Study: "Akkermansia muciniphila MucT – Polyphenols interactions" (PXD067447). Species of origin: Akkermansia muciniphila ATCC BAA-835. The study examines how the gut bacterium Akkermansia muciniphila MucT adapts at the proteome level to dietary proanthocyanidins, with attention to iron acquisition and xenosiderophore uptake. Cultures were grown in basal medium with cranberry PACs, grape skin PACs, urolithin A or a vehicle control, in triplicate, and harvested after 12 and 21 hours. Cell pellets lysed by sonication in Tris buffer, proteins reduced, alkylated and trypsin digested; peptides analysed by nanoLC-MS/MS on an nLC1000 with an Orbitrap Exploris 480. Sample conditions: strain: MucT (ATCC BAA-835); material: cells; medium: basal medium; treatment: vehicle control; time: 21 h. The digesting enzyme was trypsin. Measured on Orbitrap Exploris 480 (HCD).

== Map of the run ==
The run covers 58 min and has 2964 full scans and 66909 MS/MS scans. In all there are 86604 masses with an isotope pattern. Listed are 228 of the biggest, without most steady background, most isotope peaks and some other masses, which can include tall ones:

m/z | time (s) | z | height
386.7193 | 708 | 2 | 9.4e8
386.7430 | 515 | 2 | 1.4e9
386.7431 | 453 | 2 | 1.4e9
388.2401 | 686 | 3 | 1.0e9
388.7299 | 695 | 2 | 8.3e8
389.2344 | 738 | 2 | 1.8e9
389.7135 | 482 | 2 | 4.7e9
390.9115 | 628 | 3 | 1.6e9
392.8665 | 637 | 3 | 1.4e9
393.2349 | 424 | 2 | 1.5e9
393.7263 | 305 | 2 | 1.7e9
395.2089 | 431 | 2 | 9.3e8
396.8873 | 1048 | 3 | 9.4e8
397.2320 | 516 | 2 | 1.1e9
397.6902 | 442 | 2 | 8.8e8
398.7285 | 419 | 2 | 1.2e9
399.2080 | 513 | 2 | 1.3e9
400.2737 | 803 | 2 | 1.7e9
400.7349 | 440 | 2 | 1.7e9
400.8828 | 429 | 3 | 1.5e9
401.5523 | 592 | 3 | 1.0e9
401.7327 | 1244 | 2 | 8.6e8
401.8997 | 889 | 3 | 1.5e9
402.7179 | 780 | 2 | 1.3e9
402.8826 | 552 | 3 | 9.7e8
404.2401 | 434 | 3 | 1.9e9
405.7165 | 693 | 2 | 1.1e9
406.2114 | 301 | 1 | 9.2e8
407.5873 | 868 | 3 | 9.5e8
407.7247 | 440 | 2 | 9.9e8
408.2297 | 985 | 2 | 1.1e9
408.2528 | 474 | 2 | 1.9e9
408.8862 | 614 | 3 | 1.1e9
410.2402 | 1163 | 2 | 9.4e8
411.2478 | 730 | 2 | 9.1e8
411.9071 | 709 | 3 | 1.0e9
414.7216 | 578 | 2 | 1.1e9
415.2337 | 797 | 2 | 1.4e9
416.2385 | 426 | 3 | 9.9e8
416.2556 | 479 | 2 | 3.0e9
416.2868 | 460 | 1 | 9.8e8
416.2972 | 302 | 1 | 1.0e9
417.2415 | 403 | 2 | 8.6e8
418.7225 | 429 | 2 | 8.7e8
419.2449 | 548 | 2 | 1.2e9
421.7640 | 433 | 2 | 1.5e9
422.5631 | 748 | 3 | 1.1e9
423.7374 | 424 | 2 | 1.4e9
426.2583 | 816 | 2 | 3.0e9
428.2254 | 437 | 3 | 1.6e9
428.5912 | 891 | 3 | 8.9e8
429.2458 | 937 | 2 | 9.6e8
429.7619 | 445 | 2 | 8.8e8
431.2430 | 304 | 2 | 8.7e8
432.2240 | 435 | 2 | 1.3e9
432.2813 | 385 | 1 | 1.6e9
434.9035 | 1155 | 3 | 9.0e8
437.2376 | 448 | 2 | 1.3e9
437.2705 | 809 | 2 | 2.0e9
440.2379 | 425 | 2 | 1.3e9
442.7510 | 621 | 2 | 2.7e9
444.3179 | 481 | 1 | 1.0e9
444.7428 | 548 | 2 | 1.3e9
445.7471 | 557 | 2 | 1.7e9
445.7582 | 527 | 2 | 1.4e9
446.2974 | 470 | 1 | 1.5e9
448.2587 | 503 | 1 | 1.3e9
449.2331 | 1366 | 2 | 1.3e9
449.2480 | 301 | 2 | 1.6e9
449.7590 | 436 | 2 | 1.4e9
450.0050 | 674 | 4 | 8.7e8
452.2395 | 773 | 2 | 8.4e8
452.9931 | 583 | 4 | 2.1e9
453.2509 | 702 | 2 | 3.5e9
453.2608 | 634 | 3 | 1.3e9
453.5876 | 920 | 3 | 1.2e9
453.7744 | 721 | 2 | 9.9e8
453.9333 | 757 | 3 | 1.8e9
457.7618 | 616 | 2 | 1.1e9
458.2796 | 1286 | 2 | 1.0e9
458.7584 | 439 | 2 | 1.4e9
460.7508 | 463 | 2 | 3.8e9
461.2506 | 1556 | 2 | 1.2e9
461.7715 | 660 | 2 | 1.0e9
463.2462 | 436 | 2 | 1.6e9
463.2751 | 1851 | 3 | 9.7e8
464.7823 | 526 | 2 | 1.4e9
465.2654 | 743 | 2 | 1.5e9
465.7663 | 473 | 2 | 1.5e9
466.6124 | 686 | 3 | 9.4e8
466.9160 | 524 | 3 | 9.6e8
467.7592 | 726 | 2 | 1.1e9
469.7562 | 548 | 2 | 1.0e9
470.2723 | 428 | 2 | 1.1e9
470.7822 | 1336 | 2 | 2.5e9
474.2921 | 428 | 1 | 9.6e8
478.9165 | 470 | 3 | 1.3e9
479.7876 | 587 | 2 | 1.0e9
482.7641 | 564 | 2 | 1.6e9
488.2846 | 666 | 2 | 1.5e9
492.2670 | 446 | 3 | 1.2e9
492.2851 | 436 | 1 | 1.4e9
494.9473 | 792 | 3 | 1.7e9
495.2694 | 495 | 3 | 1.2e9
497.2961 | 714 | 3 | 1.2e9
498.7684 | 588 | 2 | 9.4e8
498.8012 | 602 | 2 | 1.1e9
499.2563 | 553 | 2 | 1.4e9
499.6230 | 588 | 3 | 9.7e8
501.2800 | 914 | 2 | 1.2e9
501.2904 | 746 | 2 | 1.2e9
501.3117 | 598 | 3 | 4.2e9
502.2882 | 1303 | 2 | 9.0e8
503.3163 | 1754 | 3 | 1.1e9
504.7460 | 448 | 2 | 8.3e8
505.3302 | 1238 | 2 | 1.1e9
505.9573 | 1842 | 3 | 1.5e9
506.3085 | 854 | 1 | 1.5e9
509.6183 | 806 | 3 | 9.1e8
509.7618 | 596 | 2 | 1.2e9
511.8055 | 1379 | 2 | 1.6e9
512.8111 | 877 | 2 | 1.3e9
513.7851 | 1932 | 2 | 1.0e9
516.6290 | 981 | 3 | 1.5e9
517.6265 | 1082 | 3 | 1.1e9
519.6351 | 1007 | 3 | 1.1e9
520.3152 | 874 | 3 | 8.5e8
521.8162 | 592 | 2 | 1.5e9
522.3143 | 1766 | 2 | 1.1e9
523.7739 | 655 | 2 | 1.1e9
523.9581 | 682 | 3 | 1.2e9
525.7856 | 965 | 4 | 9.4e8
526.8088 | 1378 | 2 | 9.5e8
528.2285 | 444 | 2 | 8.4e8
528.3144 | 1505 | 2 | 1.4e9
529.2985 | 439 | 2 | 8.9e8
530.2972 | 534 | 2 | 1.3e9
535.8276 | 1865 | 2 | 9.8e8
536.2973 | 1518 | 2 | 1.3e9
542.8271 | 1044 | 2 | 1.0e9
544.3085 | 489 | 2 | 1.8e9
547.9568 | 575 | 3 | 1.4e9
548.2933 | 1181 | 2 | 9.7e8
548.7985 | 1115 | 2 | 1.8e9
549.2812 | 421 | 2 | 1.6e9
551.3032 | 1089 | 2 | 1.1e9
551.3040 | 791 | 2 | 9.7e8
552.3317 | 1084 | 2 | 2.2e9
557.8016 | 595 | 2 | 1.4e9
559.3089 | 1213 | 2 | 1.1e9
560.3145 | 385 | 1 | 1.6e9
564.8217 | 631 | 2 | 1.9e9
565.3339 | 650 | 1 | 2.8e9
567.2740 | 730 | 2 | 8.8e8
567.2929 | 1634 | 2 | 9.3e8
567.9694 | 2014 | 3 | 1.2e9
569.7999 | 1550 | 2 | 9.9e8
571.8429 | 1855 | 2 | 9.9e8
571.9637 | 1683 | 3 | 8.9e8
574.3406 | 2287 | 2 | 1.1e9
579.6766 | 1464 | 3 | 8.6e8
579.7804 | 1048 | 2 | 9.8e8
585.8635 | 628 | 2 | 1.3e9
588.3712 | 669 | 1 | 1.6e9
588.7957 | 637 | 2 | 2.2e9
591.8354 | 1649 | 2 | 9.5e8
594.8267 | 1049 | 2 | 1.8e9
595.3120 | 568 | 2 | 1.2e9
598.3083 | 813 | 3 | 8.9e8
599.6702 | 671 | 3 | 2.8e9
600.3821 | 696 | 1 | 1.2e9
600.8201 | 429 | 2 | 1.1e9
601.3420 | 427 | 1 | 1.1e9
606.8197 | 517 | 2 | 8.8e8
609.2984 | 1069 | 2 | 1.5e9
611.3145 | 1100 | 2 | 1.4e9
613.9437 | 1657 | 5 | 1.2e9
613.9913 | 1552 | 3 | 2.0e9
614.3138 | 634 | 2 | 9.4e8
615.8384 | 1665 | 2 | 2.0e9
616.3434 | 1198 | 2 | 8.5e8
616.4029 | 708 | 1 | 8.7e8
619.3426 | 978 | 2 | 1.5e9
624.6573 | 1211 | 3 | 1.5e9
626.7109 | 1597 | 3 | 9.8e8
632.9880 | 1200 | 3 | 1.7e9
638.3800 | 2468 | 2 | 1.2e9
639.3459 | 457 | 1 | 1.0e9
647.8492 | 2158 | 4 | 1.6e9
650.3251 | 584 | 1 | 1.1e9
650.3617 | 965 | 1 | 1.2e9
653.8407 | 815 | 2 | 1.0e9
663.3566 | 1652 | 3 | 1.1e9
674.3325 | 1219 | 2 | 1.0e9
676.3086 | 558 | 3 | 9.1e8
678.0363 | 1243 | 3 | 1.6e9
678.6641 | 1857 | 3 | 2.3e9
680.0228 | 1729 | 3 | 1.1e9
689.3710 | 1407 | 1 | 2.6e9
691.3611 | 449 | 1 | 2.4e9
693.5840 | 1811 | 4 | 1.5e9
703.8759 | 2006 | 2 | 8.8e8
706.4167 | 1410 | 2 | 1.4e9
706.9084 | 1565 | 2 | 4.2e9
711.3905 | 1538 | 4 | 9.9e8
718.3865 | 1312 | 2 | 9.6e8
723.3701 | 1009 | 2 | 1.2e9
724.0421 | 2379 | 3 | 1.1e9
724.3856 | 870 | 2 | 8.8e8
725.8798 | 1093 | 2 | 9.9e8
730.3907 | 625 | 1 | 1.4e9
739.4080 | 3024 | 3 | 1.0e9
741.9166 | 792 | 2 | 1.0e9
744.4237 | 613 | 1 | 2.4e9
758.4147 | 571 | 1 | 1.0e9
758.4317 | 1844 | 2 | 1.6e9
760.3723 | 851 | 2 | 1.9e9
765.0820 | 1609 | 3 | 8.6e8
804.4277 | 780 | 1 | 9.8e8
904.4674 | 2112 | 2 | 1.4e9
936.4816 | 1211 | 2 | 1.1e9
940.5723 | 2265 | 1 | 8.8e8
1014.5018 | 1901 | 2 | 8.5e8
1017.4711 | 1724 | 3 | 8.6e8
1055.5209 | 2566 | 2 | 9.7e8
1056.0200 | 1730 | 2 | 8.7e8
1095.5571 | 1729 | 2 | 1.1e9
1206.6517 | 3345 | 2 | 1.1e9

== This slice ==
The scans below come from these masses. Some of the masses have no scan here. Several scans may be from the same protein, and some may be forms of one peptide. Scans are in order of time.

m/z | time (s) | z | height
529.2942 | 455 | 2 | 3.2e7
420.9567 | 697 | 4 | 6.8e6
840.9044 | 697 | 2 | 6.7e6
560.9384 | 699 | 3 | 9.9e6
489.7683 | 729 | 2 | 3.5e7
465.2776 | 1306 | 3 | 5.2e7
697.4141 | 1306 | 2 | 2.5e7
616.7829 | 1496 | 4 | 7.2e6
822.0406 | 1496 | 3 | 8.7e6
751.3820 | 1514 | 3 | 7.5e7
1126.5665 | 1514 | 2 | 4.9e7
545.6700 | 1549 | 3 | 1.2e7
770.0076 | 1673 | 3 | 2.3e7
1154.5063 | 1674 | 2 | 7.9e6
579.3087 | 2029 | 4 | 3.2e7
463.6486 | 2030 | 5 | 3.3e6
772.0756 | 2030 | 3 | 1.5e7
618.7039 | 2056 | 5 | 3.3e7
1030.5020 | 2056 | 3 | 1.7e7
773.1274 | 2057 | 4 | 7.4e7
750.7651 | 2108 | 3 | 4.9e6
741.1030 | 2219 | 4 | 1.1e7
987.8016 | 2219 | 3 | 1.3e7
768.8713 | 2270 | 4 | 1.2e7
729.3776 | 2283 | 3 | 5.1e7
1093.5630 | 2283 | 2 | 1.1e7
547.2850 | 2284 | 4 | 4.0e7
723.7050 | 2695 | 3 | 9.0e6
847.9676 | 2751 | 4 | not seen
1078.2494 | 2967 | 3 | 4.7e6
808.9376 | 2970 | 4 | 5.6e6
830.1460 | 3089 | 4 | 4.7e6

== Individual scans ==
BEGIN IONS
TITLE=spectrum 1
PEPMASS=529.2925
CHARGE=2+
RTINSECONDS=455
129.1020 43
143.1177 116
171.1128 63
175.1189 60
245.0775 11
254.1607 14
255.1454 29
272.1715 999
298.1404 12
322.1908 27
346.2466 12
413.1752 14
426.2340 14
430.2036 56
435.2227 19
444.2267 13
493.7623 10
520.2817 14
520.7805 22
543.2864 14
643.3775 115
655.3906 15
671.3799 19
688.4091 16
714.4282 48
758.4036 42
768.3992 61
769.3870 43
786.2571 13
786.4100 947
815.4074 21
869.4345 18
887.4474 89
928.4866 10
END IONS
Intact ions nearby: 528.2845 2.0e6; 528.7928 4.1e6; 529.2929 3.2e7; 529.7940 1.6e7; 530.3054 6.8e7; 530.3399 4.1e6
Best hit: SRADIKDPR - 0.99
Assigned peaks: 175.12 [y1], 254.16 [y2-H2O], 255.15 [y2-NH3], 272.17 [y2], 413.18 [b4-NH3], 430.20 [b4], 520.28 [p-H2O++], 520.78 [p-NH3++], 543.29 [b5], 671.38 [b6], 768.40 [b7-H2O], 769.39 [b7-NH3], 786.41 [b7]
Likely interfering peptide: AVEDPAEKAK (2+, m/z 529.28): 171.11 [b2], 346.25 [y3], 643.38 [y6], 758.40 [y7], 887.45 [y8]

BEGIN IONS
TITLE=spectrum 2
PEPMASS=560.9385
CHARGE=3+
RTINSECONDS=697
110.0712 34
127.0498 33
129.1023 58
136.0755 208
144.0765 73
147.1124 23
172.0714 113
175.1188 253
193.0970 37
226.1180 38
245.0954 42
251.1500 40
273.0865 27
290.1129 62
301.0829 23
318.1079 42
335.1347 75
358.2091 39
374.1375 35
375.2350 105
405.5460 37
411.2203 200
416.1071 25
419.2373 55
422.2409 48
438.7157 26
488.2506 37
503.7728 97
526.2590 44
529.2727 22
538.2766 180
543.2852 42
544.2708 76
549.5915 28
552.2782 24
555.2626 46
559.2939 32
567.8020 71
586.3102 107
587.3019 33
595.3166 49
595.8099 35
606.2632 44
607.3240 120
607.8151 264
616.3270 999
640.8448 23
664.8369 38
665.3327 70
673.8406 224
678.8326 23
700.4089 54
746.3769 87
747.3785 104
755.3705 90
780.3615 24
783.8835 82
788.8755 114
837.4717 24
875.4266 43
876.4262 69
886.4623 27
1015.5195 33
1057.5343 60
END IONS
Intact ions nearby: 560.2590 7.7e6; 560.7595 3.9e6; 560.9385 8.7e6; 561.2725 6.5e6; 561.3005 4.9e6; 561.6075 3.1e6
Best hit: NGYDPQYGARPMRR - 0.99
Assigned peaks: 136.08 [immonium Y], 144.08 [a2], 172.07 [b2], 175.12 [y1], 226.12 [int. PQ], 318.11 [b3-NH3], 335.13 [b3], 358.21 [y5++], 422.24 [y7++], 503.77 [y8++], 555.26 [p-NH3+++], 567.80 [y9++], 607.82 [y10-NH3++], 616.33 [y10++], 664.84 [y11-H2O++], 665.33 [y11-NH3++], 673.84 [y11++], 755.37 [y12++], 783.88 [y13++]

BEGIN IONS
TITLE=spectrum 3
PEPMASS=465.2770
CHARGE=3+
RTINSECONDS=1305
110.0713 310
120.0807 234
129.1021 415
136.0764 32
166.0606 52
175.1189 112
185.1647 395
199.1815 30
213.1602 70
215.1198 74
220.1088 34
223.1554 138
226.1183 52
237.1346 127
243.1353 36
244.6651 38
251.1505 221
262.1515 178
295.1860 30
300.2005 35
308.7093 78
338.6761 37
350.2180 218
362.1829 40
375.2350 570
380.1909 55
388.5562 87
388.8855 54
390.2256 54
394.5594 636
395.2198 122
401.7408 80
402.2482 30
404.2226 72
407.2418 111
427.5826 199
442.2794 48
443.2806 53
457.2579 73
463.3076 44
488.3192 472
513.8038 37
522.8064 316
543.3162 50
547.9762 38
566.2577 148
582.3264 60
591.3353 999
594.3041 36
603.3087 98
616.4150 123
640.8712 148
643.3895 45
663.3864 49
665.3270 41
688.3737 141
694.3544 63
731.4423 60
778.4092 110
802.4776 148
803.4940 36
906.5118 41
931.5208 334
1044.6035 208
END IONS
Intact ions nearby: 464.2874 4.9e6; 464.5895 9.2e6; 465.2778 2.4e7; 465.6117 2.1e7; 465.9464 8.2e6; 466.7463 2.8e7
Best hit: IVHLEADKLISR - 0.99
Assigned peaks: 110.07 [immonium H], 175.12 [y1], 185.16 [a2], 213.16 [b2], 223.16 [int. HL-CO], 237.13 [int. VH], 243.14 [int. LE], 244.67 [y4++], 251.15 [int. HL], 262.15 [y2], 300.20 [y5-NH3++], 308.71 [y5++], 350.22 [b3], 362.18 [int. HLE-H2O], 375.24 [y3], 380.19 [int. HLE], 394.56 [y10+++], 401.74 [y7++], 427.58 [y11+++], 457.26 [y8-H2O++], 463.31 [b4], 488.32 [y4], 513.80 [y9-H2O++], 522.81 [y9++], 582.33 [y10-H2O++], 591.34 [y10++], 616.42 [y5], 640.87 [y11++], 663.39 [b6], 731.44 [y6], 778.41 [b7], 802.48 [y7], 906.51 [b8], 931.52 [y8], 1044.60 [y9]

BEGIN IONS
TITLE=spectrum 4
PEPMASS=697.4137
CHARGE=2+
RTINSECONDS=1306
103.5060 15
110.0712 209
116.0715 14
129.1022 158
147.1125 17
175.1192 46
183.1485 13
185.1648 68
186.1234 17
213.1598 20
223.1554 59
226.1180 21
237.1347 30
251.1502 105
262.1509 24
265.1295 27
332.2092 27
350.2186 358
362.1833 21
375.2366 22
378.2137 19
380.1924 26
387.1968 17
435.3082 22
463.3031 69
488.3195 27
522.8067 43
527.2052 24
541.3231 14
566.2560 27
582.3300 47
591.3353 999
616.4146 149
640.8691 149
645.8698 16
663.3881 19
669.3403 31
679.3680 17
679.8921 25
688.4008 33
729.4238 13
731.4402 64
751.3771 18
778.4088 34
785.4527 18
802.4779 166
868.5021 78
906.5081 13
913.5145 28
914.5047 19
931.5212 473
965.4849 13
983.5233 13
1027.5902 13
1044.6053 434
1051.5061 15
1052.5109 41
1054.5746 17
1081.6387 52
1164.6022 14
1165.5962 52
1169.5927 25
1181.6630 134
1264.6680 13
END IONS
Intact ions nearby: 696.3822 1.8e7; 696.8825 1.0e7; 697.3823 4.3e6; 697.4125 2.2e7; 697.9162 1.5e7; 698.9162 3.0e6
The same neutral mass as scan 3, at another charge and at about the same time. The peaks in common include that scan's y5, y6, y7, y8, y9, y9++, y10++ and y11++.
Best hit: IVHLEADKLISR - 0.99
Assigned peaks: 110.07 [immonium H], 175.12 [y1], 185.16 [a2], 213.16 [b2], 223.16 [int. HL-CO], 237.13 [int. VH], 251.15 [int. HL], 262.15 [y2], 332.21 [b3-H2O], 350.22 [b3], 362.18 [int. HLE-H2O], 375.24 [y3], 380.19 [int. HLE], 435.31 [a4], 463.30 [b4], 488.32 [y4], 522.81 [y9++], 582.33 [y10-H2O++], 591.34 [y10++], 616.41 [y5], 640.87 [y11++], 663.39 [b6], 688.40 [p-H2O++], 731.44 [y6], 778.41 [b7], 785.45 [y7-NH3], 802.48 [y7], 906.51 [b8], 913.51 [y8-H2O], 931.52 [y8], 1044.61 [y9], 1181.66 [y10]

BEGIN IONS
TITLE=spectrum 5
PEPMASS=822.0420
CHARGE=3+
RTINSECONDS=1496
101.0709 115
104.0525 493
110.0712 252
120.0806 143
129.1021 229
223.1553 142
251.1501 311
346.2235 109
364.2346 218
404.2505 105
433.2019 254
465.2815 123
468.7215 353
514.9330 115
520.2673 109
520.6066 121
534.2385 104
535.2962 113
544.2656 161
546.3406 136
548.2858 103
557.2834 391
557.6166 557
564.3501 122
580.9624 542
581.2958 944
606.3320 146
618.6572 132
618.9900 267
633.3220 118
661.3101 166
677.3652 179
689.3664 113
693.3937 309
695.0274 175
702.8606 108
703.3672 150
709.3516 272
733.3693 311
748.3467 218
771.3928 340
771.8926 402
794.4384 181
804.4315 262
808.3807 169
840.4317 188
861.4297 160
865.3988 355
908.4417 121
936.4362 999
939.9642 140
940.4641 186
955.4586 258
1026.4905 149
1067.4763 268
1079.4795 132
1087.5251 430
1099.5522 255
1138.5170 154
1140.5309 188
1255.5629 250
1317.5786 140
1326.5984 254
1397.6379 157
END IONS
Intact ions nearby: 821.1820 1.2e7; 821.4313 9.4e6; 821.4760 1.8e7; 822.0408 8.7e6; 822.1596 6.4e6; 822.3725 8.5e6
Best hit: RQSTMGFGAMAADNADYAAMKEK - 0.99
Assigned peaks: 101.07 [immonium Q], 104.05 [immonium M], 120.08 [immonium F], 129.10 [y1-H2O], 404.25 [y3], 433.20 [b8++], 468.72 [b9++], 534.24 [b10++], 535.30 [y4], 606.33 [y5], 661.31 [b6], 677.37 [y6], 808.38 [b7], 840.43 [y7], 865.40 [b8], 908.44 [a9], 936.44 [b9], 955.46 [y8], 1026.49 [y9], 1067.48 [b10], 1138.52 [b11], 1140.53 [y10], 1255.56 [y11], 1326.60 [y12], 1397.64 [y13]

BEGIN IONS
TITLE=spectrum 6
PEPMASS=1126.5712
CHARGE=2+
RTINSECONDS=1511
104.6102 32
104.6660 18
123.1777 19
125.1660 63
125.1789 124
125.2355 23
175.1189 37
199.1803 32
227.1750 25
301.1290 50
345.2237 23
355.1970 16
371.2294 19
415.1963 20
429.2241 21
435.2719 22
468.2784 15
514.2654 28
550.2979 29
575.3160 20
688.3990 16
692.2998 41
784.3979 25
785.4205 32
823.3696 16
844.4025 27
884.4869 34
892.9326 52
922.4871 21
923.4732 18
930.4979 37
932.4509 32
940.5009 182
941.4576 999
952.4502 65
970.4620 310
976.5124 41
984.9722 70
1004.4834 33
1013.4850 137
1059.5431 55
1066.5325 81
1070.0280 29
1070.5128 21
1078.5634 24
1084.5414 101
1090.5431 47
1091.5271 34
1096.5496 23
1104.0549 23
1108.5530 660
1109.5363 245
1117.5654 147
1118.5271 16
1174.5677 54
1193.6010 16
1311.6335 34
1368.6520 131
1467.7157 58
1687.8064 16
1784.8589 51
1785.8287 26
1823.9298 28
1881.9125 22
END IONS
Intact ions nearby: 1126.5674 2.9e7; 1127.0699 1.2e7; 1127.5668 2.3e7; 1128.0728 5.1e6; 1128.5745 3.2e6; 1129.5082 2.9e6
Best hit: LIGSPPGYVGHDEGGQLTEAVR - 0.99
Assigned peaks: 175.12 [y1], 199.18 [a2], 227.18 [b2], 345.22 [y3], 355.20 [int. IGSP], 371.23 [b4], 415.20 [int. PPGY], 468.28 [b5], 514.27 [int. PPGYV], 575.32 [y5], 688.40 [y6], 785.42 [b8], 844.40 [y16++], 884.49 [b9], 892.93 [y17++], 930.50 [y9], 932.45 [y18-H2O++], 941.46 [y18++], 984.97 [y19++], 1004.48 [y20-H2O++], 1013.49 [y20++], 1059.54 [y10], 1070.03 [y21++], 1078.56 [b11], 1117.57 [p-H2O++], 1174.57 [y11], 1193.60 [b12], 1311.63 [y12], 1368.65 [y13], 1467.72 [y14], 1687.81 [y16], 1784.86 [y17], 1881.91 [y18]

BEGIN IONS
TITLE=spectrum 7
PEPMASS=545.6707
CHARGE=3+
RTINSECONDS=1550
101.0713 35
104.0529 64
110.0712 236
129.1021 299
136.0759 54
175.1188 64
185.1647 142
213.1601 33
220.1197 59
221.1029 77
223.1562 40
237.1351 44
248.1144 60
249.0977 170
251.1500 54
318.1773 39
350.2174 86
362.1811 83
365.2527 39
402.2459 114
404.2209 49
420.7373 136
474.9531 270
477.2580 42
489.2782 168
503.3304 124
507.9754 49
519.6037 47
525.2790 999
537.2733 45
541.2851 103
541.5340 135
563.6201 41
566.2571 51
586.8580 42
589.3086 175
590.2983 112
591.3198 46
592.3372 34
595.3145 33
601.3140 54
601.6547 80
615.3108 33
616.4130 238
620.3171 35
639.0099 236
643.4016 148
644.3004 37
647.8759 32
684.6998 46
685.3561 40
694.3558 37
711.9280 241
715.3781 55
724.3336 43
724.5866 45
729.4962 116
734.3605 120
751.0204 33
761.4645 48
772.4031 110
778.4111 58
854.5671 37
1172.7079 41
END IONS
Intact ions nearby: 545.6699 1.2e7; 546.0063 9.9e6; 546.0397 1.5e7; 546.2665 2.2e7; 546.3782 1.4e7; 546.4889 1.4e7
Against scan 4, this peptide measures about 241.18 Da heavier. Shared peaks include scan 4's b2, b3 and b7. Moved by the same mass, divided by the ion's charge: that scan's y2 to 503.33 (y4 here), y3 to 616.41 (y5 here), y4 to 729.50 (y6 here), y8 to 1172.71 (y10 here), y9++ to 643.40 (y11++ here).
Best hit: IVHLEADKLISRLK - 0.99
Assigned peaks: 110.07 [immonium H], 129.10 [y1-H2O], 185.16 [a2], 213.16 [b2], 350.22 [b3], 365.25 [y6++], 474.95 [y12+++], 503.33 [y4], 507.98 [y13+++], 586.86 [y10++], 592.34 [b5], 616.41 [y5], 643.40 [y11++], 711.93 [y12++], 729.50 [y6], 761.46 [y13++], 778.41 [b7], 1172.71 [y10]
Likely interfering peptide: QHLLDLRDRALDNMSGVAR (4+, m/z 545.79): 175.12 [y1], 402.25 [y4], 489.28 [y5], 620.32 [y6], 734.36 [y7]

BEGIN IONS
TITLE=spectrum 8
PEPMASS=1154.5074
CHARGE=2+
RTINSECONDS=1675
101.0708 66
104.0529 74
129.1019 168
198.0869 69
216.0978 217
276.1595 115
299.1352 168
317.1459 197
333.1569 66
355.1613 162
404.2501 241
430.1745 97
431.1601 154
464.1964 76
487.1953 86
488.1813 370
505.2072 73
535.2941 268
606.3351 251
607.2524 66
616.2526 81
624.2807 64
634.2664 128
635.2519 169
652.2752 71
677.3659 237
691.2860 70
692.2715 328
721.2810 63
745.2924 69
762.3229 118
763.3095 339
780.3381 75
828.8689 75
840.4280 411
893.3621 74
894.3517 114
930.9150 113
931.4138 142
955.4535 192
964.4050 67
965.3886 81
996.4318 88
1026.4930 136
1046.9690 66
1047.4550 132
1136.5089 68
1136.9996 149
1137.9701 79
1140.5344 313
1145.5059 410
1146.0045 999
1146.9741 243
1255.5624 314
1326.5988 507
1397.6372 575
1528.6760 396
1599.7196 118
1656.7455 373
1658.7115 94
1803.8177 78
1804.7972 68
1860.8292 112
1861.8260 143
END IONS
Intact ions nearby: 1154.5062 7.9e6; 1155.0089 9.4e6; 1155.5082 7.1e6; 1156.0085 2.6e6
Compared with scan 5, the neutral mass is about 156.10 Da lighter. The peaks in common include scan 5's y6, y7, y8, y9, y10, y11, y12 and y13. Shifted by that mass: scan 5's b6 to 505.21 (b5 here), b7 to 652.28 (b6 here), b9 to 780.34 (b8 here).
Best hit: QSTMGFGAMAADNADYAAMKEK - 0.99
Assigned peaks: 101.07 [a1], 104.05 [immonium M], 129.10 [y1-H2O], 198.09 [b2-H2O], 216.10 [b2], 299.14 [b3-H2O], 317.15 [b3], 333.16 [int. GFGA], 404.25 [y3], 430.17 [b4-H2O], 431.16 [b4-NH3], 487.20 [b5-H2O], 488.18 [b5-NH3], 505.21 [b5], 535.29 [y4], 606.34 [y5], 624.28 [a6], 634.27 [b6-H2O], 635.25 [b6-NH3], 652.28 [b6], 677.37 [y6], 691.29 [b7-H2O], 692.27 [b7-NH3], 762.32 [b8-H2O], 763.31 [b8-NH3], 780.34 [b8], 828.87 [y16++], 840.43 [y7], 893.36 [b9-H2O], 894.35 [b9-NH3], 930.92 [y18++], 931.41 [y18++ iso1], 955.45 [y8], 964.41 [b10-H2O], 965.39 [b10-NH3], 996.43 [y19++], 1026.49 [y9], 1046.97 [y20++], 1140.53 [y10], 1145.51 [p-H2O++], 1146.00 [p-NH3++], 1255.56 [y11], 1326.60 [y12], 1397.64 [y13], 1528.68 [y14], 1599.72 [y15], 1656.75 [y16], 1803.82 [y17], 1860.83 [y18], 1861.83 [y18 iso1]

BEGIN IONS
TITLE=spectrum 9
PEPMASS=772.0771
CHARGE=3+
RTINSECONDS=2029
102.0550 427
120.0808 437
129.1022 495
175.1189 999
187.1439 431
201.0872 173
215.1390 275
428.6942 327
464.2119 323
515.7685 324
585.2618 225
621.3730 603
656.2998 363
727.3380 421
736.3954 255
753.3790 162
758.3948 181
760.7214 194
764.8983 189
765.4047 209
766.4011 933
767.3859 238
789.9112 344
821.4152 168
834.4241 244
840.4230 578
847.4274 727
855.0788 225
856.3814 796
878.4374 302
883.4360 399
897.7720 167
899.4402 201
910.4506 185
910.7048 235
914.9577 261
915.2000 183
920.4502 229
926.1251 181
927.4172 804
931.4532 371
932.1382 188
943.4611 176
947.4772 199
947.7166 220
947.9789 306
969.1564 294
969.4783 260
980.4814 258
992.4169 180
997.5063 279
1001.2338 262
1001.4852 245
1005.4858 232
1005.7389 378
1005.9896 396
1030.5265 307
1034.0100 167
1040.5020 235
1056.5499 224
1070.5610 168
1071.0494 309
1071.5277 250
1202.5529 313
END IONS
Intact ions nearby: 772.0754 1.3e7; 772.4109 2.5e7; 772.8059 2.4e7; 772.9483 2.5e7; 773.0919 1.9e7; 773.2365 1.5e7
Best hit: KQFRPEFLNRFDDISVFR - 0.90
Assigned peaks: 102.06 [immonium E], 120.08 [b2-H2O++], 175.12 [y1], 621.37 [y5], 736.40 [y6], 764.90 [y12++], 765.40 [y12++ iso1], 766.40 [p-NH3+++], 789.91 [b12++], 847.43 [b13++], 947.48 [b15++], 947.98 [b15++ iso1], 980.48 [y8-H2O], 1070.56 [b17++]

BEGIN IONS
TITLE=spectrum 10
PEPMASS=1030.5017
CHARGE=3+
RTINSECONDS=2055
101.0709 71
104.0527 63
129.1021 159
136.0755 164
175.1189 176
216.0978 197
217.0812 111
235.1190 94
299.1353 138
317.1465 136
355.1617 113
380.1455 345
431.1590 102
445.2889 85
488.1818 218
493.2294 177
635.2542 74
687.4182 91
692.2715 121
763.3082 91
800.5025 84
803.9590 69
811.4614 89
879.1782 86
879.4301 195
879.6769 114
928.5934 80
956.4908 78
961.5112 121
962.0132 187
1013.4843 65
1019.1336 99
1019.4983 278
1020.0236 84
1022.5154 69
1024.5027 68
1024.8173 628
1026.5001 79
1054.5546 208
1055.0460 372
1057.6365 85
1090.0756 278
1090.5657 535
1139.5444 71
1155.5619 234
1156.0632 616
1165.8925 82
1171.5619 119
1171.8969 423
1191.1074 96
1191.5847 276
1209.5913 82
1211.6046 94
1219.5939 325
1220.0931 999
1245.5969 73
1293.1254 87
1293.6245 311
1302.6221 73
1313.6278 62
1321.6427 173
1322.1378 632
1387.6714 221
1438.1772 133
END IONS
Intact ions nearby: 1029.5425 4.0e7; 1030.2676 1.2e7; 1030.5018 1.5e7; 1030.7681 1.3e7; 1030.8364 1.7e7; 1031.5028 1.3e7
Relative to scan 8, this peptide measures about 781.48 Da heavier. The peaks in common include scan 8's b2 and b3. Shifted by that mass, divided by the ion's charge: scan 8's y16++ to 1219.59 (y23++ here), y18++ to 1321.64 (y25++ here).
Best hit: QSTMGFGAMAADNADYAAMKEKILEAARK - 0.99
Assigned peaks: 101.07 [a1], 104.05 [immonium M], 129.10 [y1-H2O], 136.08 [immonium Y], 216.10 [b2], 299.14 [b3-H2O], 317.15 [b3], 431.16 [b4-NH3], 445.29 [y4], 488.18 [b5-NH3], 635.25 [b6-NH3], 687.42 [y6], 692.27 [b7-NH3], 763.31 [b8-NH3], 800.50 [y7], 811.46 [y14++], 928.59 [y8], 961.51 [y17++], 962.01 [y17++ iso1], 1024.50 [p-H2O+++], 1024.82 [p-NH3+++], 1054.55 [y19++], 1057.64 [y9], 1090.08 [y20++], 1155.56 [y21++], 1156.06 [y21++ iso1], 1191.11 [y22++], 1219.59 [y23++], 1293.13 [y24++], 1321.64 [y25++]

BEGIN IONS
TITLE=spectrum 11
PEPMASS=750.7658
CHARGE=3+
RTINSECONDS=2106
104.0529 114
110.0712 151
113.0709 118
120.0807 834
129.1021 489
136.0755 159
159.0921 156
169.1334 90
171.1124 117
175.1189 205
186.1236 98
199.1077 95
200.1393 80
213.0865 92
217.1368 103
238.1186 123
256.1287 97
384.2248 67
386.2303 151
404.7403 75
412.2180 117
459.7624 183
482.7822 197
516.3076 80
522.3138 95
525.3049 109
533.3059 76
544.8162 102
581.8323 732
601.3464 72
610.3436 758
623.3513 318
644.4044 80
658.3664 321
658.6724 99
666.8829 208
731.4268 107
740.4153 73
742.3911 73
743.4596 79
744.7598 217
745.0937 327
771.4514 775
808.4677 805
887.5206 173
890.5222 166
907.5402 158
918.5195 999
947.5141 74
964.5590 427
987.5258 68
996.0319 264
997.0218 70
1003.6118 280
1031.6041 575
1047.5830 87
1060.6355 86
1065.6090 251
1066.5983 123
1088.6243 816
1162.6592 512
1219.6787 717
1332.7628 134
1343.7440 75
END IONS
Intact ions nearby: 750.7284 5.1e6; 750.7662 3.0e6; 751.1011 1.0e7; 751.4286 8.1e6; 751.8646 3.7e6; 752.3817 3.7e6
Best hit: RPIGSFLFLGPTGVGKTYLAR - 0.99
Assigned peaks: 120.08 [immonium F], 136.08 [immonium Y], 171.11 [int. IG], 175.12 [y1], 186.12 [int. GK], 199.11 [int. PT], 238.12 [int. GPT-H2O], 256.13 [int. GPT], 386.23 [b7++], 404.74 [y7++], 412.22 [int. PTGVG], 459.76 [b8++], 482.78 [y9++], 516.31 [b9++], 533.31 [y10++], 544.82 [b10++], 581.83 [y11++], 610.34 [y12++], 623.35 [y5], 658.37 [b6], 666.88 [y13++], 740.42 [y14++], 743.46 [a7], 744.76 [p-H2O+++], 745.09 [p-NH3+++], 771.45 [b7], 808.47 [y7], 890.52 [a8], 907.54 [y8], 918.52 [b8], 964.56 [y9], 1003.61 [a9], 1031.60 [b9], 1047.58 [y20++], 1060.64 [a10], 1065.61 [y10], 1088.62 [b10], 1162.66 [y11], 1219.68 [y12], 1332.76 [y13], 1343.74 [b13]

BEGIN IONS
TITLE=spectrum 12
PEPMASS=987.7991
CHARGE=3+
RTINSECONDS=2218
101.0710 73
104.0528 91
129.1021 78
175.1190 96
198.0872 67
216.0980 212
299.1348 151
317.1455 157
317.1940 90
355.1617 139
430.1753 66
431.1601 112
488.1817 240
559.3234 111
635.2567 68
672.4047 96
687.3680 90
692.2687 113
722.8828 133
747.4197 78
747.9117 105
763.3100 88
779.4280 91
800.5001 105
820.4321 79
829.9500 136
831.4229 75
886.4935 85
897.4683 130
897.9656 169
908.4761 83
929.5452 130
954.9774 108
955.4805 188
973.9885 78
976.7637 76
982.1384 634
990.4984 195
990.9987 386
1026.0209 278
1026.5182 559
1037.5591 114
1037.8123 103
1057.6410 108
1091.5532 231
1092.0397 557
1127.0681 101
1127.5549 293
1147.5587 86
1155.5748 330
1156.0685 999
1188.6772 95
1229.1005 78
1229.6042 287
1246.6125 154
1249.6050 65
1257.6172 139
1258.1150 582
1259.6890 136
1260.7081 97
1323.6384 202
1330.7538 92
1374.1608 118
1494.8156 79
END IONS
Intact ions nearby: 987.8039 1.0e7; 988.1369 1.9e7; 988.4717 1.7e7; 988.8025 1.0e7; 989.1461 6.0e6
Against scan 10, the neutral mass is about 128.11 Da lighter. Shared peaks include scan 10's b2 and b3. Moved by the same mass, divided by the ion's charge: scan 10's y6 to 559.32 (y5 here), y7 to 672.40 (y6 here), y8 to 800.50 (y7 here), y9 to 929.55 (y8 here), y14++ to 747.42 (y13++ here).
Best hit: QSTMGFGAMAADNADYAAMKEKILEAAR - 0.99
Assigned peaks: 101.07 [a1], 104.05 [immonium M], 175.12 [y1], 198.09 [b2-H2O], 216.10 [b2], 299.13 [b3-H2O], 317.15 [b3], 317.19 [y3], 430.18 [b4-H2O], 431.16 [b4-NH3], 488.18 [b5-NH3], 559.32 [y5], 635.26 [b6-NH3], 672.40 [y6], 692.27 [b7-NH3], 747.42 [y13++], 763.31 [b8-NH3], 800.50 [y7], 897.47 [y16++], 897.97 [y16++ iso1], 929.55 [y8], 954.98 [y17++], 955.48 [y17++ iso1], 982.14 [p-NH3+++], 990.50 [y18++], 991.00 [y18++ iso1], 1026.02 [y19++], 1026.52 [y19++ iso1], 1057.64 [y9], 1091.55 [y20++], 1127.07 [y21++], 1155.57 [y22++], 1188.68 [y10], 1229.10 [y23++], 1257.62 [y24++], 1330.75 [y12]

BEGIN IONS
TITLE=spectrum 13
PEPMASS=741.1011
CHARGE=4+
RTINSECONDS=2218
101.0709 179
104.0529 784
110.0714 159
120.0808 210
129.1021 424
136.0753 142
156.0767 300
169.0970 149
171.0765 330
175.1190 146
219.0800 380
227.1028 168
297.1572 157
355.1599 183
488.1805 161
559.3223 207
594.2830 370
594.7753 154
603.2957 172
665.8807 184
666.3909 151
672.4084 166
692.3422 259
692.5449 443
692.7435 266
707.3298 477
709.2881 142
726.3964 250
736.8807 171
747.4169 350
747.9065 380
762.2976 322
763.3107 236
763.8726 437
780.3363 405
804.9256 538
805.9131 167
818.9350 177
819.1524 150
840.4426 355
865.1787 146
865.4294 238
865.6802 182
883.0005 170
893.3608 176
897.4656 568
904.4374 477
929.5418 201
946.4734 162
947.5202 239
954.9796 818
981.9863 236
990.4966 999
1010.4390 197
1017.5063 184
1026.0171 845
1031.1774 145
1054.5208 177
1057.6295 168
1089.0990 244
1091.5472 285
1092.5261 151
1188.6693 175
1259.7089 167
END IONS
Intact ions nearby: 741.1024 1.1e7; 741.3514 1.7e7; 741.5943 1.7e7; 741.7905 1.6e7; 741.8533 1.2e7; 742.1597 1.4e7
The same neutral mass as scan 12, at another charge and at about the same time. Recurring here: that scan's y9, y10, y13++, y16++, y17++, y18++, y19++ and y20++.
Best hit: QSTMGFGAMAADNADYAAMKEKILEAAR - 0.99
Assigned peaks: 101.07 [a1], 104.05 [immonium M], 120.08 [immonium F], 136.08 [immonium Y], 175.12 [y1], 488.18 [b5-NH3], 559.32 [y5], 665.88 [y12++], 672.41 [y6], 747.42 [y13++], 763.31 [b8-NH3], 780.34 [b8], 804.93 [y14++], 840.44 [y15++], 893.36 [b9-H2O], 897.47 [y16++], 929.54 [y8], 946.47 [y17-NH3++], 954.98 [y17++], 981.99 [y18-NH3++], 990.50 [y18++], 1017.51 [y19-NH3++], 1026.02 [y19++], 1057.63 [y9], 1091.55 [y20++], 1188.67 [y10], 1259.71 [y11]

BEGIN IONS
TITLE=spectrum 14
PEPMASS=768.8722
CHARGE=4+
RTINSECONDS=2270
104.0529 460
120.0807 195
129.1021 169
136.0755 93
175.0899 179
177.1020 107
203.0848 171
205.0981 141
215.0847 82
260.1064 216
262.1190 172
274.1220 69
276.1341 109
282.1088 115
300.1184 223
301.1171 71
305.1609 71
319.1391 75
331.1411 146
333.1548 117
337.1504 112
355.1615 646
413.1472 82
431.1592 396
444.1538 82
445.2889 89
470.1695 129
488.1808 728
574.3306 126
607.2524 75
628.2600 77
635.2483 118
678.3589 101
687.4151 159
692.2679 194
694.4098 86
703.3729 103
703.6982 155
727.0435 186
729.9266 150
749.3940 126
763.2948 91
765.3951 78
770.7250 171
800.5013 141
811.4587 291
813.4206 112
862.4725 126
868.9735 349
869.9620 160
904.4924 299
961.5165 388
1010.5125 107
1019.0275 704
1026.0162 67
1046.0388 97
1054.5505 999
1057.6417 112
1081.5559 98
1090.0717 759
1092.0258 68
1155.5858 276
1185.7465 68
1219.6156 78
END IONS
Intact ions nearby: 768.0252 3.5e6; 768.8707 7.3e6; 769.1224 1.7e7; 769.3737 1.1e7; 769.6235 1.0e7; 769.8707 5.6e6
Against scan 10, this peptide measures about 17.02 Da lighter. The peaks in common include that scan's y7, y9, y14++, y17++, y19++, y20++, y21++ and y23++. Moved by the same mass: that scan's b3 to 300.12.
Best hit: (-17.03)-QSTMGFGAMAADNADYAAMKEKILEAARK - 0.99
Assigned peaks: 104.05 [immonium M], 120.08 [immonium F], 129.10 [y1-H2O], 136.08 [immonium Y], 175.09 [int. AM-CO], 177.10 [int. GF-CO], 203.08 [int. AM], 205.10 [int. GF], 260.11 [int. GAM], 262.12 [int. GFG], 274.12 [int. AMA], 276.13 [int. FGA], 282.11 [b3-H2O], 300.12 [b3], 301.12 [int. ADN], 331.14 [int. GAMA], 333.15 [int. GFGA], 413.15 [b4-H2O], 431.16 [b4], 445.29 [y4], 470.17 [b5-H2O], 488.18 [b5], 574.33 [y5], 607.25 [a6], 635.25 [b6], 687.42 [y6], 692.27 [b7], 694.41 [y12++], 703.37 [y19+++], 727.04 [y20+++], 729.93 [y13++], 770.73 [y21+++], 800.50 [y7], 811.46 [y14++], 813.42 [y23+++], 868.97 [y15++], 904.49 [y16++], 961.52 [y17++], 1010.51 [y18-NH3++], 1019.03 [y18++], 1046.04 [y19-NH3++], 1054.55 [y19++], 1057.64 [y9], 1081.56 [y20-NH3++], 1090.07 [y20++], 1155.59 [y21++], 1185.75 [y10], 1219.62 [y23++]

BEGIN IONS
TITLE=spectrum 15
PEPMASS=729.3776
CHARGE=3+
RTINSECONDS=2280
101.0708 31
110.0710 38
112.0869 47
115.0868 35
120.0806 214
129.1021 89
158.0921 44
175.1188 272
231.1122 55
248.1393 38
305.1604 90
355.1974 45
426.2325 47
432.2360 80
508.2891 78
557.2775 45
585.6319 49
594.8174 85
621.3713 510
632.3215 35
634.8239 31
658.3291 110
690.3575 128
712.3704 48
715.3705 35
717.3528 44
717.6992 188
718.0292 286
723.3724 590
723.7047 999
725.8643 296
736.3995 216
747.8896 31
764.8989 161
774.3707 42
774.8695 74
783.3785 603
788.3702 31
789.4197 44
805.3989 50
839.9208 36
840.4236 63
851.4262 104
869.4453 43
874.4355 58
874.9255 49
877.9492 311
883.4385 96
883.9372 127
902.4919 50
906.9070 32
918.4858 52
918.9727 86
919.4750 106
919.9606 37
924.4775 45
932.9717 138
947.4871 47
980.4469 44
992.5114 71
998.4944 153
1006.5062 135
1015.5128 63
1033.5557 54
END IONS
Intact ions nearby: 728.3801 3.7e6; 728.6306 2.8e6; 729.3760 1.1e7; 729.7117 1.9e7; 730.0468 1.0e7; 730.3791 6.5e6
Relative to scan 9, this peptide measures about 128.10 Da lighter. Shared peaks include that scan's y1, y5, y6 and y12++. Moved by the same mass, divided by the ion's charge: that scan's b12++ to 725.86 (b11++ here), b13++ to 783.38 (b12++ here), b15++ to 883.44 (b14++ here), b17++ to 1006.51 (b16++ here).
Best hit: QFRPEFLNRFDDISVFR - 0.99
Assigned peaks: 101.07 [a1], 112.09 [immonium R-NH3], 120.08 [immonium F], 158.09 [y1-NH3], 175.12 [y1], 248.14 [a2], 305.16 [y2-NH3], 432.24 [b3], 508.29 [y4], 585.63 [y14+++], 594.82 [b9++], 621.37 [y5], 634.82 [y10++], 658.33 [b5], 717.35 [b11-NH3++], 723.37 [p-H2O+++], 723.70 [p-NH3+++], 725.86 [b11++], 736.40 [y6], 764.90 [y12++], 774.37 [b12-H2O++], 774.87 [b12-NH3++], 783.38 [b12++], 788.37 [b6-NH3], 805.40 [b6], 839.92 [b13++], 840.42 [b13++ iso1], 851.43 [y7], 874.44 [b14-H2O++], 874.93 [b14-NH3++], 877.95 [y14++], 883.44 [b14++], 883.94 [b14++ iso1], 918.49 [b7], 932.97 [b15++], 947.49 [y15-NH3++], 998.49 [y8], 1006.51 [b16++]

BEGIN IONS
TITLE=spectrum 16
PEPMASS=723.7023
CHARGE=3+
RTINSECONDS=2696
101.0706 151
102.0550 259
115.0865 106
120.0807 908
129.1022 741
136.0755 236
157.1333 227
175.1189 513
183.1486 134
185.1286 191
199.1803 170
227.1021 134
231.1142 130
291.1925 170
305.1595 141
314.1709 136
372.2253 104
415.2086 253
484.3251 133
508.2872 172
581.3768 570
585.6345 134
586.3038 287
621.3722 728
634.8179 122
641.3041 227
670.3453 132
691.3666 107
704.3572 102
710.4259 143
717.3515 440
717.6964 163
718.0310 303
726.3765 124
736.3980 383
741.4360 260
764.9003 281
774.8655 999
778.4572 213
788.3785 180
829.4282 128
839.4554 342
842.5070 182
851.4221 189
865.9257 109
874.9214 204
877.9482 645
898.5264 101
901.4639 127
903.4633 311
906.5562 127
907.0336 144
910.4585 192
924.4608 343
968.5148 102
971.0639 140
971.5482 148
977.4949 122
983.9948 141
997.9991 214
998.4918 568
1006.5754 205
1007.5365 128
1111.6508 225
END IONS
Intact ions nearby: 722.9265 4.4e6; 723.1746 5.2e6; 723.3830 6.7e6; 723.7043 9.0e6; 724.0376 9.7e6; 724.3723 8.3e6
Compared with scan 15, this peptide measures about 17.03 Da lighter. Recurring here: that scan's y5, y6, y7, y8, y10++, y12++, y14++ and y14+++. Shifted by that mass, divided by the ion's charge: scan 15's b3 to 415.21, b5 to 641.30, b6 to 788.38, b7 to 901.46, b9++ to 586.30.
Best hit: (-17.03)-QFRPEFLNRFDDISVFR - 0.99
Assigned peaks: 101.07 [immonium Q], 102.06 [immonium E], 120.08 [immonium F], 175.12 [y1], 227.10 [int. PE], 231.11 [a2], 305.16 [y2-NH3], 415.21 [b3], 508.29 [y4], 585.63 [y14+++], 586.30 [b9++], 621.37 [y5], 634.82 [y10++], 641.30 [b5], 691.37 [y11++], 717.35 [b11++], 717.70 [p-H2O+++], 718.03 [p-NH3+++], 736.40 [y6], 764.90 [y12++], 774.87 [b12++], 788.38 [b6], 829.43 [y13++], 851.42 [y7], 865.93 [b14-H2O++], 874.92 [b14++], 877.95 [y14++], 901.46 [b7], 924.46 [b15++], 998.00 [b16++], 998.49 [y8]

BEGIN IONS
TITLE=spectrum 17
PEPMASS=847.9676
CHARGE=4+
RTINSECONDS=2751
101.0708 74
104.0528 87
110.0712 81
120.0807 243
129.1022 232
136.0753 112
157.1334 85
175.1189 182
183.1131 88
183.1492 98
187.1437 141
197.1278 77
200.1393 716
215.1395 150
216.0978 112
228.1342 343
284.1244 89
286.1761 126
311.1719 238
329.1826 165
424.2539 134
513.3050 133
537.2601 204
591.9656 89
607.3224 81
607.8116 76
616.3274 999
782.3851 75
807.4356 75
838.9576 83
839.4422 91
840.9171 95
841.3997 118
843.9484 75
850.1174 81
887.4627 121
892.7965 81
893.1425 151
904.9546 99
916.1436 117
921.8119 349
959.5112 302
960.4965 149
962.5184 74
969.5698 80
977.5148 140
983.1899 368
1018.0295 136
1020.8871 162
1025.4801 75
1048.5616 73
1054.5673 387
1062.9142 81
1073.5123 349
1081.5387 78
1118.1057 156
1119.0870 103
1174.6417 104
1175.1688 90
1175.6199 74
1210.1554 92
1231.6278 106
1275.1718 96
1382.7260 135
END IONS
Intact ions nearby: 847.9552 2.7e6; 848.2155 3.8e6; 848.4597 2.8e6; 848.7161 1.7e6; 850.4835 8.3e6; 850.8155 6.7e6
Best hit: NITLALSQEALSLIIKNGYDPQYGARPMRR - 0.90
Assigned peaks: 101.07 [immonium Q], 104.05 [immonium M], 136.08 [immonium Y], 175.12 [y1], 187.14 [int. IT-CO], 197.13 [int. IT-H2O], 200.14 [a2], 215.14 [int. IT], 216.10 [int. SQ], 228.13 [b2], 286.18 [int. TLA], 311.17 [b3-H2O], 329.18 [b3], 424.25 [b4-H2O], 513.31 [b5], 607.81 [y10-NH3++], 616.33 [y10++], 840.92 [y14++], 850.12 [y22+++], 892.80 [y23+++], 904.95 [y15++], 921.81 [y24+++], 959.51 [y25+++], 983.19 [y26+++], 1018.03 [y17++], 1020.89 [y27+++], 1054.57 [y28+++], 1118.11 [y19++], 1174.64 [y20++], 1210.16 [y21++], 1231.63 [y10]

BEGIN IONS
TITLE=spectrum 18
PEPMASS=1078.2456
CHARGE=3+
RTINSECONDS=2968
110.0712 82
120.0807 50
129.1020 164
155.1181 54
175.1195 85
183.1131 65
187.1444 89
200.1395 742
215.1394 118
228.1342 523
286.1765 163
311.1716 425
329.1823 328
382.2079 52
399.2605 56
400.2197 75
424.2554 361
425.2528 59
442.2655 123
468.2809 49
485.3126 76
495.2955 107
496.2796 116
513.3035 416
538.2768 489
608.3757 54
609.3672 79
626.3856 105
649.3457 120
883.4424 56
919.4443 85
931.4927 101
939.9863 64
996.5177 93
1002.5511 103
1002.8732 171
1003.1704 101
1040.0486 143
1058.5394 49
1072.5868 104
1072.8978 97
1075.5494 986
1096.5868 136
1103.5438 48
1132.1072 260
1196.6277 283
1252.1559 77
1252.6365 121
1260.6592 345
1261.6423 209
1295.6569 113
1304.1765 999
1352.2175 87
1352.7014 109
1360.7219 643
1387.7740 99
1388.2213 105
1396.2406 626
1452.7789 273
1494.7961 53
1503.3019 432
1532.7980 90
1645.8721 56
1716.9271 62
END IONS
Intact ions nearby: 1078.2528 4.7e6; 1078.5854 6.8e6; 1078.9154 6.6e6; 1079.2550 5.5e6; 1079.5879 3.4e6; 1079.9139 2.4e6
Compared with scan 17, this peptide measures about 156.13 Da lighter. Shared peaks include that scan's b2, b3, b5 and y1. Moved by the same mass, divided by the ion's charge: that scan's y10++ to 538.28 (y9++ here), y17++ to 939.99 (y16++ here), y19++ to 1040.05 (y18++ here), y20++ to 1096.59 (y19++ here), y21++ to 1132.11 (y20++ here).
Best hit: NITLALSQEALSLIIKNGYDPQYGARPMR - 0.99
Assigned peaks: 175.12 [y1], 187.14 [int. IT-CO], 200.14 [a2], 215.14 [int. IT], 228.13 [b2], 286.18 [int. TLA], 311.17 [b3-H2O], 329.18 [b3], 399.26 [int. ITLA], 400.22 [int. ALSQ], 424.26 [b4-H2O], 442.27 [b4], 485.31 [a5], 495.30 [b5-H2O], 496.28 [b5-NH3], 513.30 [b5], 538.28 [y9++], 608.38 [b6-H2O], 609.37 [b6-NH3], 626.39 [b6], 883.44 [y15++], 939.99 [y16++], 996.52 [y17++], 1040.05 [y18++], 1075.55 [y9], 1096.59 [y19++], 1132.11 [y20++], 1196.63 [y21++], 1252.16 [y22-NH3++], 1260.66 [y22++], 1295.66 [y23-NH3++], 1304.18 [y23++], 1352.22 [y24-NH3++], 1360.72 [y24++], 1396.24 [y25++], 1452.78 [y26++], 1494.80 [y27-NH3++], 1503.30 [y27++]

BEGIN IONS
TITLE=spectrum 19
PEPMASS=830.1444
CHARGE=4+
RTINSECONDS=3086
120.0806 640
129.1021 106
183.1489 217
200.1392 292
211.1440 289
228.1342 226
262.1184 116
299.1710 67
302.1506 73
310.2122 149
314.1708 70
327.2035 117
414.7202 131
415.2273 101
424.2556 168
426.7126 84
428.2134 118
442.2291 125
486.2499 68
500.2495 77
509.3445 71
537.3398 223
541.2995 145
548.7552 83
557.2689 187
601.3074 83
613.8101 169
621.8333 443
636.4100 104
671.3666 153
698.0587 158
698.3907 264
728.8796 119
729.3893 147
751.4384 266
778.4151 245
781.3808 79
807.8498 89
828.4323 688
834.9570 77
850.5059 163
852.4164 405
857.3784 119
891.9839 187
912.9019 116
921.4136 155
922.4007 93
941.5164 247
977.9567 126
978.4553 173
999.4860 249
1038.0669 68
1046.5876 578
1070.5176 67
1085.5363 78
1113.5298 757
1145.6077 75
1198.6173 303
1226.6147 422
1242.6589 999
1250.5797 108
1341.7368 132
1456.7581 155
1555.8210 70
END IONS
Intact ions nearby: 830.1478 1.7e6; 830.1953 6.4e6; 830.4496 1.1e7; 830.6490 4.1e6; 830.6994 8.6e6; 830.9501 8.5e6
Best hit: NLAEIMFGTSDALIQVDMSEYMEKHTTSR - 0.70 or NLAEIM(+15.99)FGTADALIQVDMSEYMEKHTTSR - 0.15
Another sequence also explains some of the peaks.
Assigned peaks for the leading candidate: 120.08 [immonium F], 200.14 [a2], 228.13 [b2], 299.17 [b3], 428.21 [b4], 541.30 [b5], 601.31 [y5], 729.39 [y6], 807.85 [y13++], 857.38 [y14++], 912.90 [y15-NH3++], 921.41 [y15++], 977.96 [y16++], 978.46 [y16++ iso1], 1250.58 [b12]
Likely interfering peptide: FIRFCNAFNIPLVNLVDVPGFLPGKNQER (4+, m/z 830.20): 781.38 [b6], 828.43 [y7], 852.42 [b7], 941.52 [y8], 999.49 [b8], 1113.53 [b9], 1145.61 [y10], 1226.61 [b10], 1242.66 [y11], 1341.74 [y12], 1456.76 [y13], 1555.82 [y14]

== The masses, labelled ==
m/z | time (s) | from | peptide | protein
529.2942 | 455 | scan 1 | SRADIKDPR | ATPase AAA-2 domain protein (B2ULB6)
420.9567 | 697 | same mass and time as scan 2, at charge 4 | NGYDPQYGARPMRR | ATPase AAA-2 domain protein (B2ULB6)
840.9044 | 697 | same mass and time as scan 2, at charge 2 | NGYDPQYGARPMRR | ATPase AAA-2 domain protein (B2ULB6)
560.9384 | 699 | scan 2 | NGYDPQYGARPMRR | ATPase AAA-2 domain protein (B2ULB6)
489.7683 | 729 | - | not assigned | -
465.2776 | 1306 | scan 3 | IVHLEADKLISR | ATPase AAA-2 domain protein (B2ULB6)
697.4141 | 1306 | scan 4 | IVHLEADKLISR | ATPase AAA-2 domain protein (B2ULB6)
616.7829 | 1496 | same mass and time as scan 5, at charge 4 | RQSTMGFGAMAADNADYAAMKEK | ATPase AAA-2 domain protein (B2ULB6)
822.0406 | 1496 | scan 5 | RQSTMGFGAMAADNADYAAMKEK | ATPase AAA-2 domain protein (B2ULB6)
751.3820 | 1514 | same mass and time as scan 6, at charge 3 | LIGSPPGYVGHDEGGQLTEAVR | ATPase AAA-2 domain protein (B2ULB6)
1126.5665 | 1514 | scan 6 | LIGSPPGYVGHDEGGQLTEAVR | ATPase AAA-2 domain protein (B2ULB6)
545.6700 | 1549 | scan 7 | IVHLEADKLISRLK | ATPase AAA-2 domain protein (B2ULB6)
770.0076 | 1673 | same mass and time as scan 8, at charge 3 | QSTMGFGAMAADNADYAAMKEK | ATPase AAA-2 domain protein (B2ULB6)
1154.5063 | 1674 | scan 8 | QSTMGFGAMAADNADYAAMKEK | ATPase AAA-2 domain protein (B2ULB6)
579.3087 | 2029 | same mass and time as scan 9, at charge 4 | KQFRPEFLNRFDDISVFR | ATPase AAA-2 domain protein (B2ULB6)
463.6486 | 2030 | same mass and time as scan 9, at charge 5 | KQFRPEFLNRFDDISVFR | ATPase AAA-2 domain protein (B2ULB6)
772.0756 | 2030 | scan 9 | KQFRPEFLNRFDDISVFR | ATPase AAA-2 domain protein (B2ULB6)
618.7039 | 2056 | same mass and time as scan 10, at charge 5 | QSTMGFGAMAADNADYAAMKEKILEAARK | ATPase AAA-2 domain protein (B2ULB6)
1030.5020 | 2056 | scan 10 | QSTMGFGAMAADNADYAAMKEKILEAARK | ATPase AAA-2 domain protein (B2ULB6)
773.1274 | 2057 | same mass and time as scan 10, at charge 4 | QSTMGFGAMAADNADYAAMKEKILEAARK | ATPase AAA-2 domain protein (B2ULB6)
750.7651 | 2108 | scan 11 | RPIGSFLFLGPTGVGKTYLAR | ATPase AAA-2 domain protein (B2ULB6)
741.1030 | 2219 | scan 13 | QSTMGFGAMAADNADYAAMKEKILEAAR | ATPase AAA-2 domain protein (B2ULB6)
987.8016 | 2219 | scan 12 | QSTMGFGAMAADNADYAAMKEKILEAAR | ATPase AAA-2 domain protein (B2ULB6)
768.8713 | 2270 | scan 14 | (-17.03)-QSTMGFGAMAADNADYAAMKEKILEAARK | ATPase AAA-2 domain protein (B2ULB6)
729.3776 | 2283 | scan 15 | QFRPEFLNRFDDISVFR | ATPase AAA-2 domain protein (B2ULB6)
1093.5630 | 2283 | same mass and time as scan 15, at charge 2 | QFRPEFLNRFDDISVFR | ATPase AAA-2 domain protein (B2ULB6)
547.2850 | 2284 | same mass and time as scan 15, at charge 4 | QFRPEFLNRFDDISVFR | ATPase AAA-2 domain protein (B2ULB6)
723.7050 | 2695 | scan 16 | (-17.03)-QFRPEFLNRFDDISVFR | ATPase AAA-2 domain protein (B2ULB6)
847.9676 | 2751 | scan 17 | NITLALSQEALSLIIKNGYDPQYGARPMRR | ATPase AAA-2 domain protein (B2ULB6)
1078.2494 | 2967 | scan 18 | NITLALSQEALSLIIKNGYDPQYGARPMR | ATPase AAA-2 domain protein (B2ULB6)
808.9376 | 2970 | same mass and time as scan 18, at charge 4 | NITLALSQEALSLIIKNGYDPQYGARPMR | ATPase AAA-2 domain protein (B2ULB6)
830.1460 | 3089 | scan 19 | NLAEIMFGTSDALIQVDMSEYMEKHTTSR (uncertain) | ATPase AAA-2 domain protein (B2ULB6), if the peptide is right

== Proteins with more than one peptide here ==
- Scans 1, 2, 3, 4, 5, 6, 7, 8, 9, 10, 11, 12, 13, 14, 15, 16, 17 and 18: 14 peptides of ATPase AAA-2 domain protein (Amuc_0059, B2ULB6). These scans cover residues 556-585, 615-636, 696-742, 752-765 and 768-797 of its 860 residues. Scan 19 may belong here too.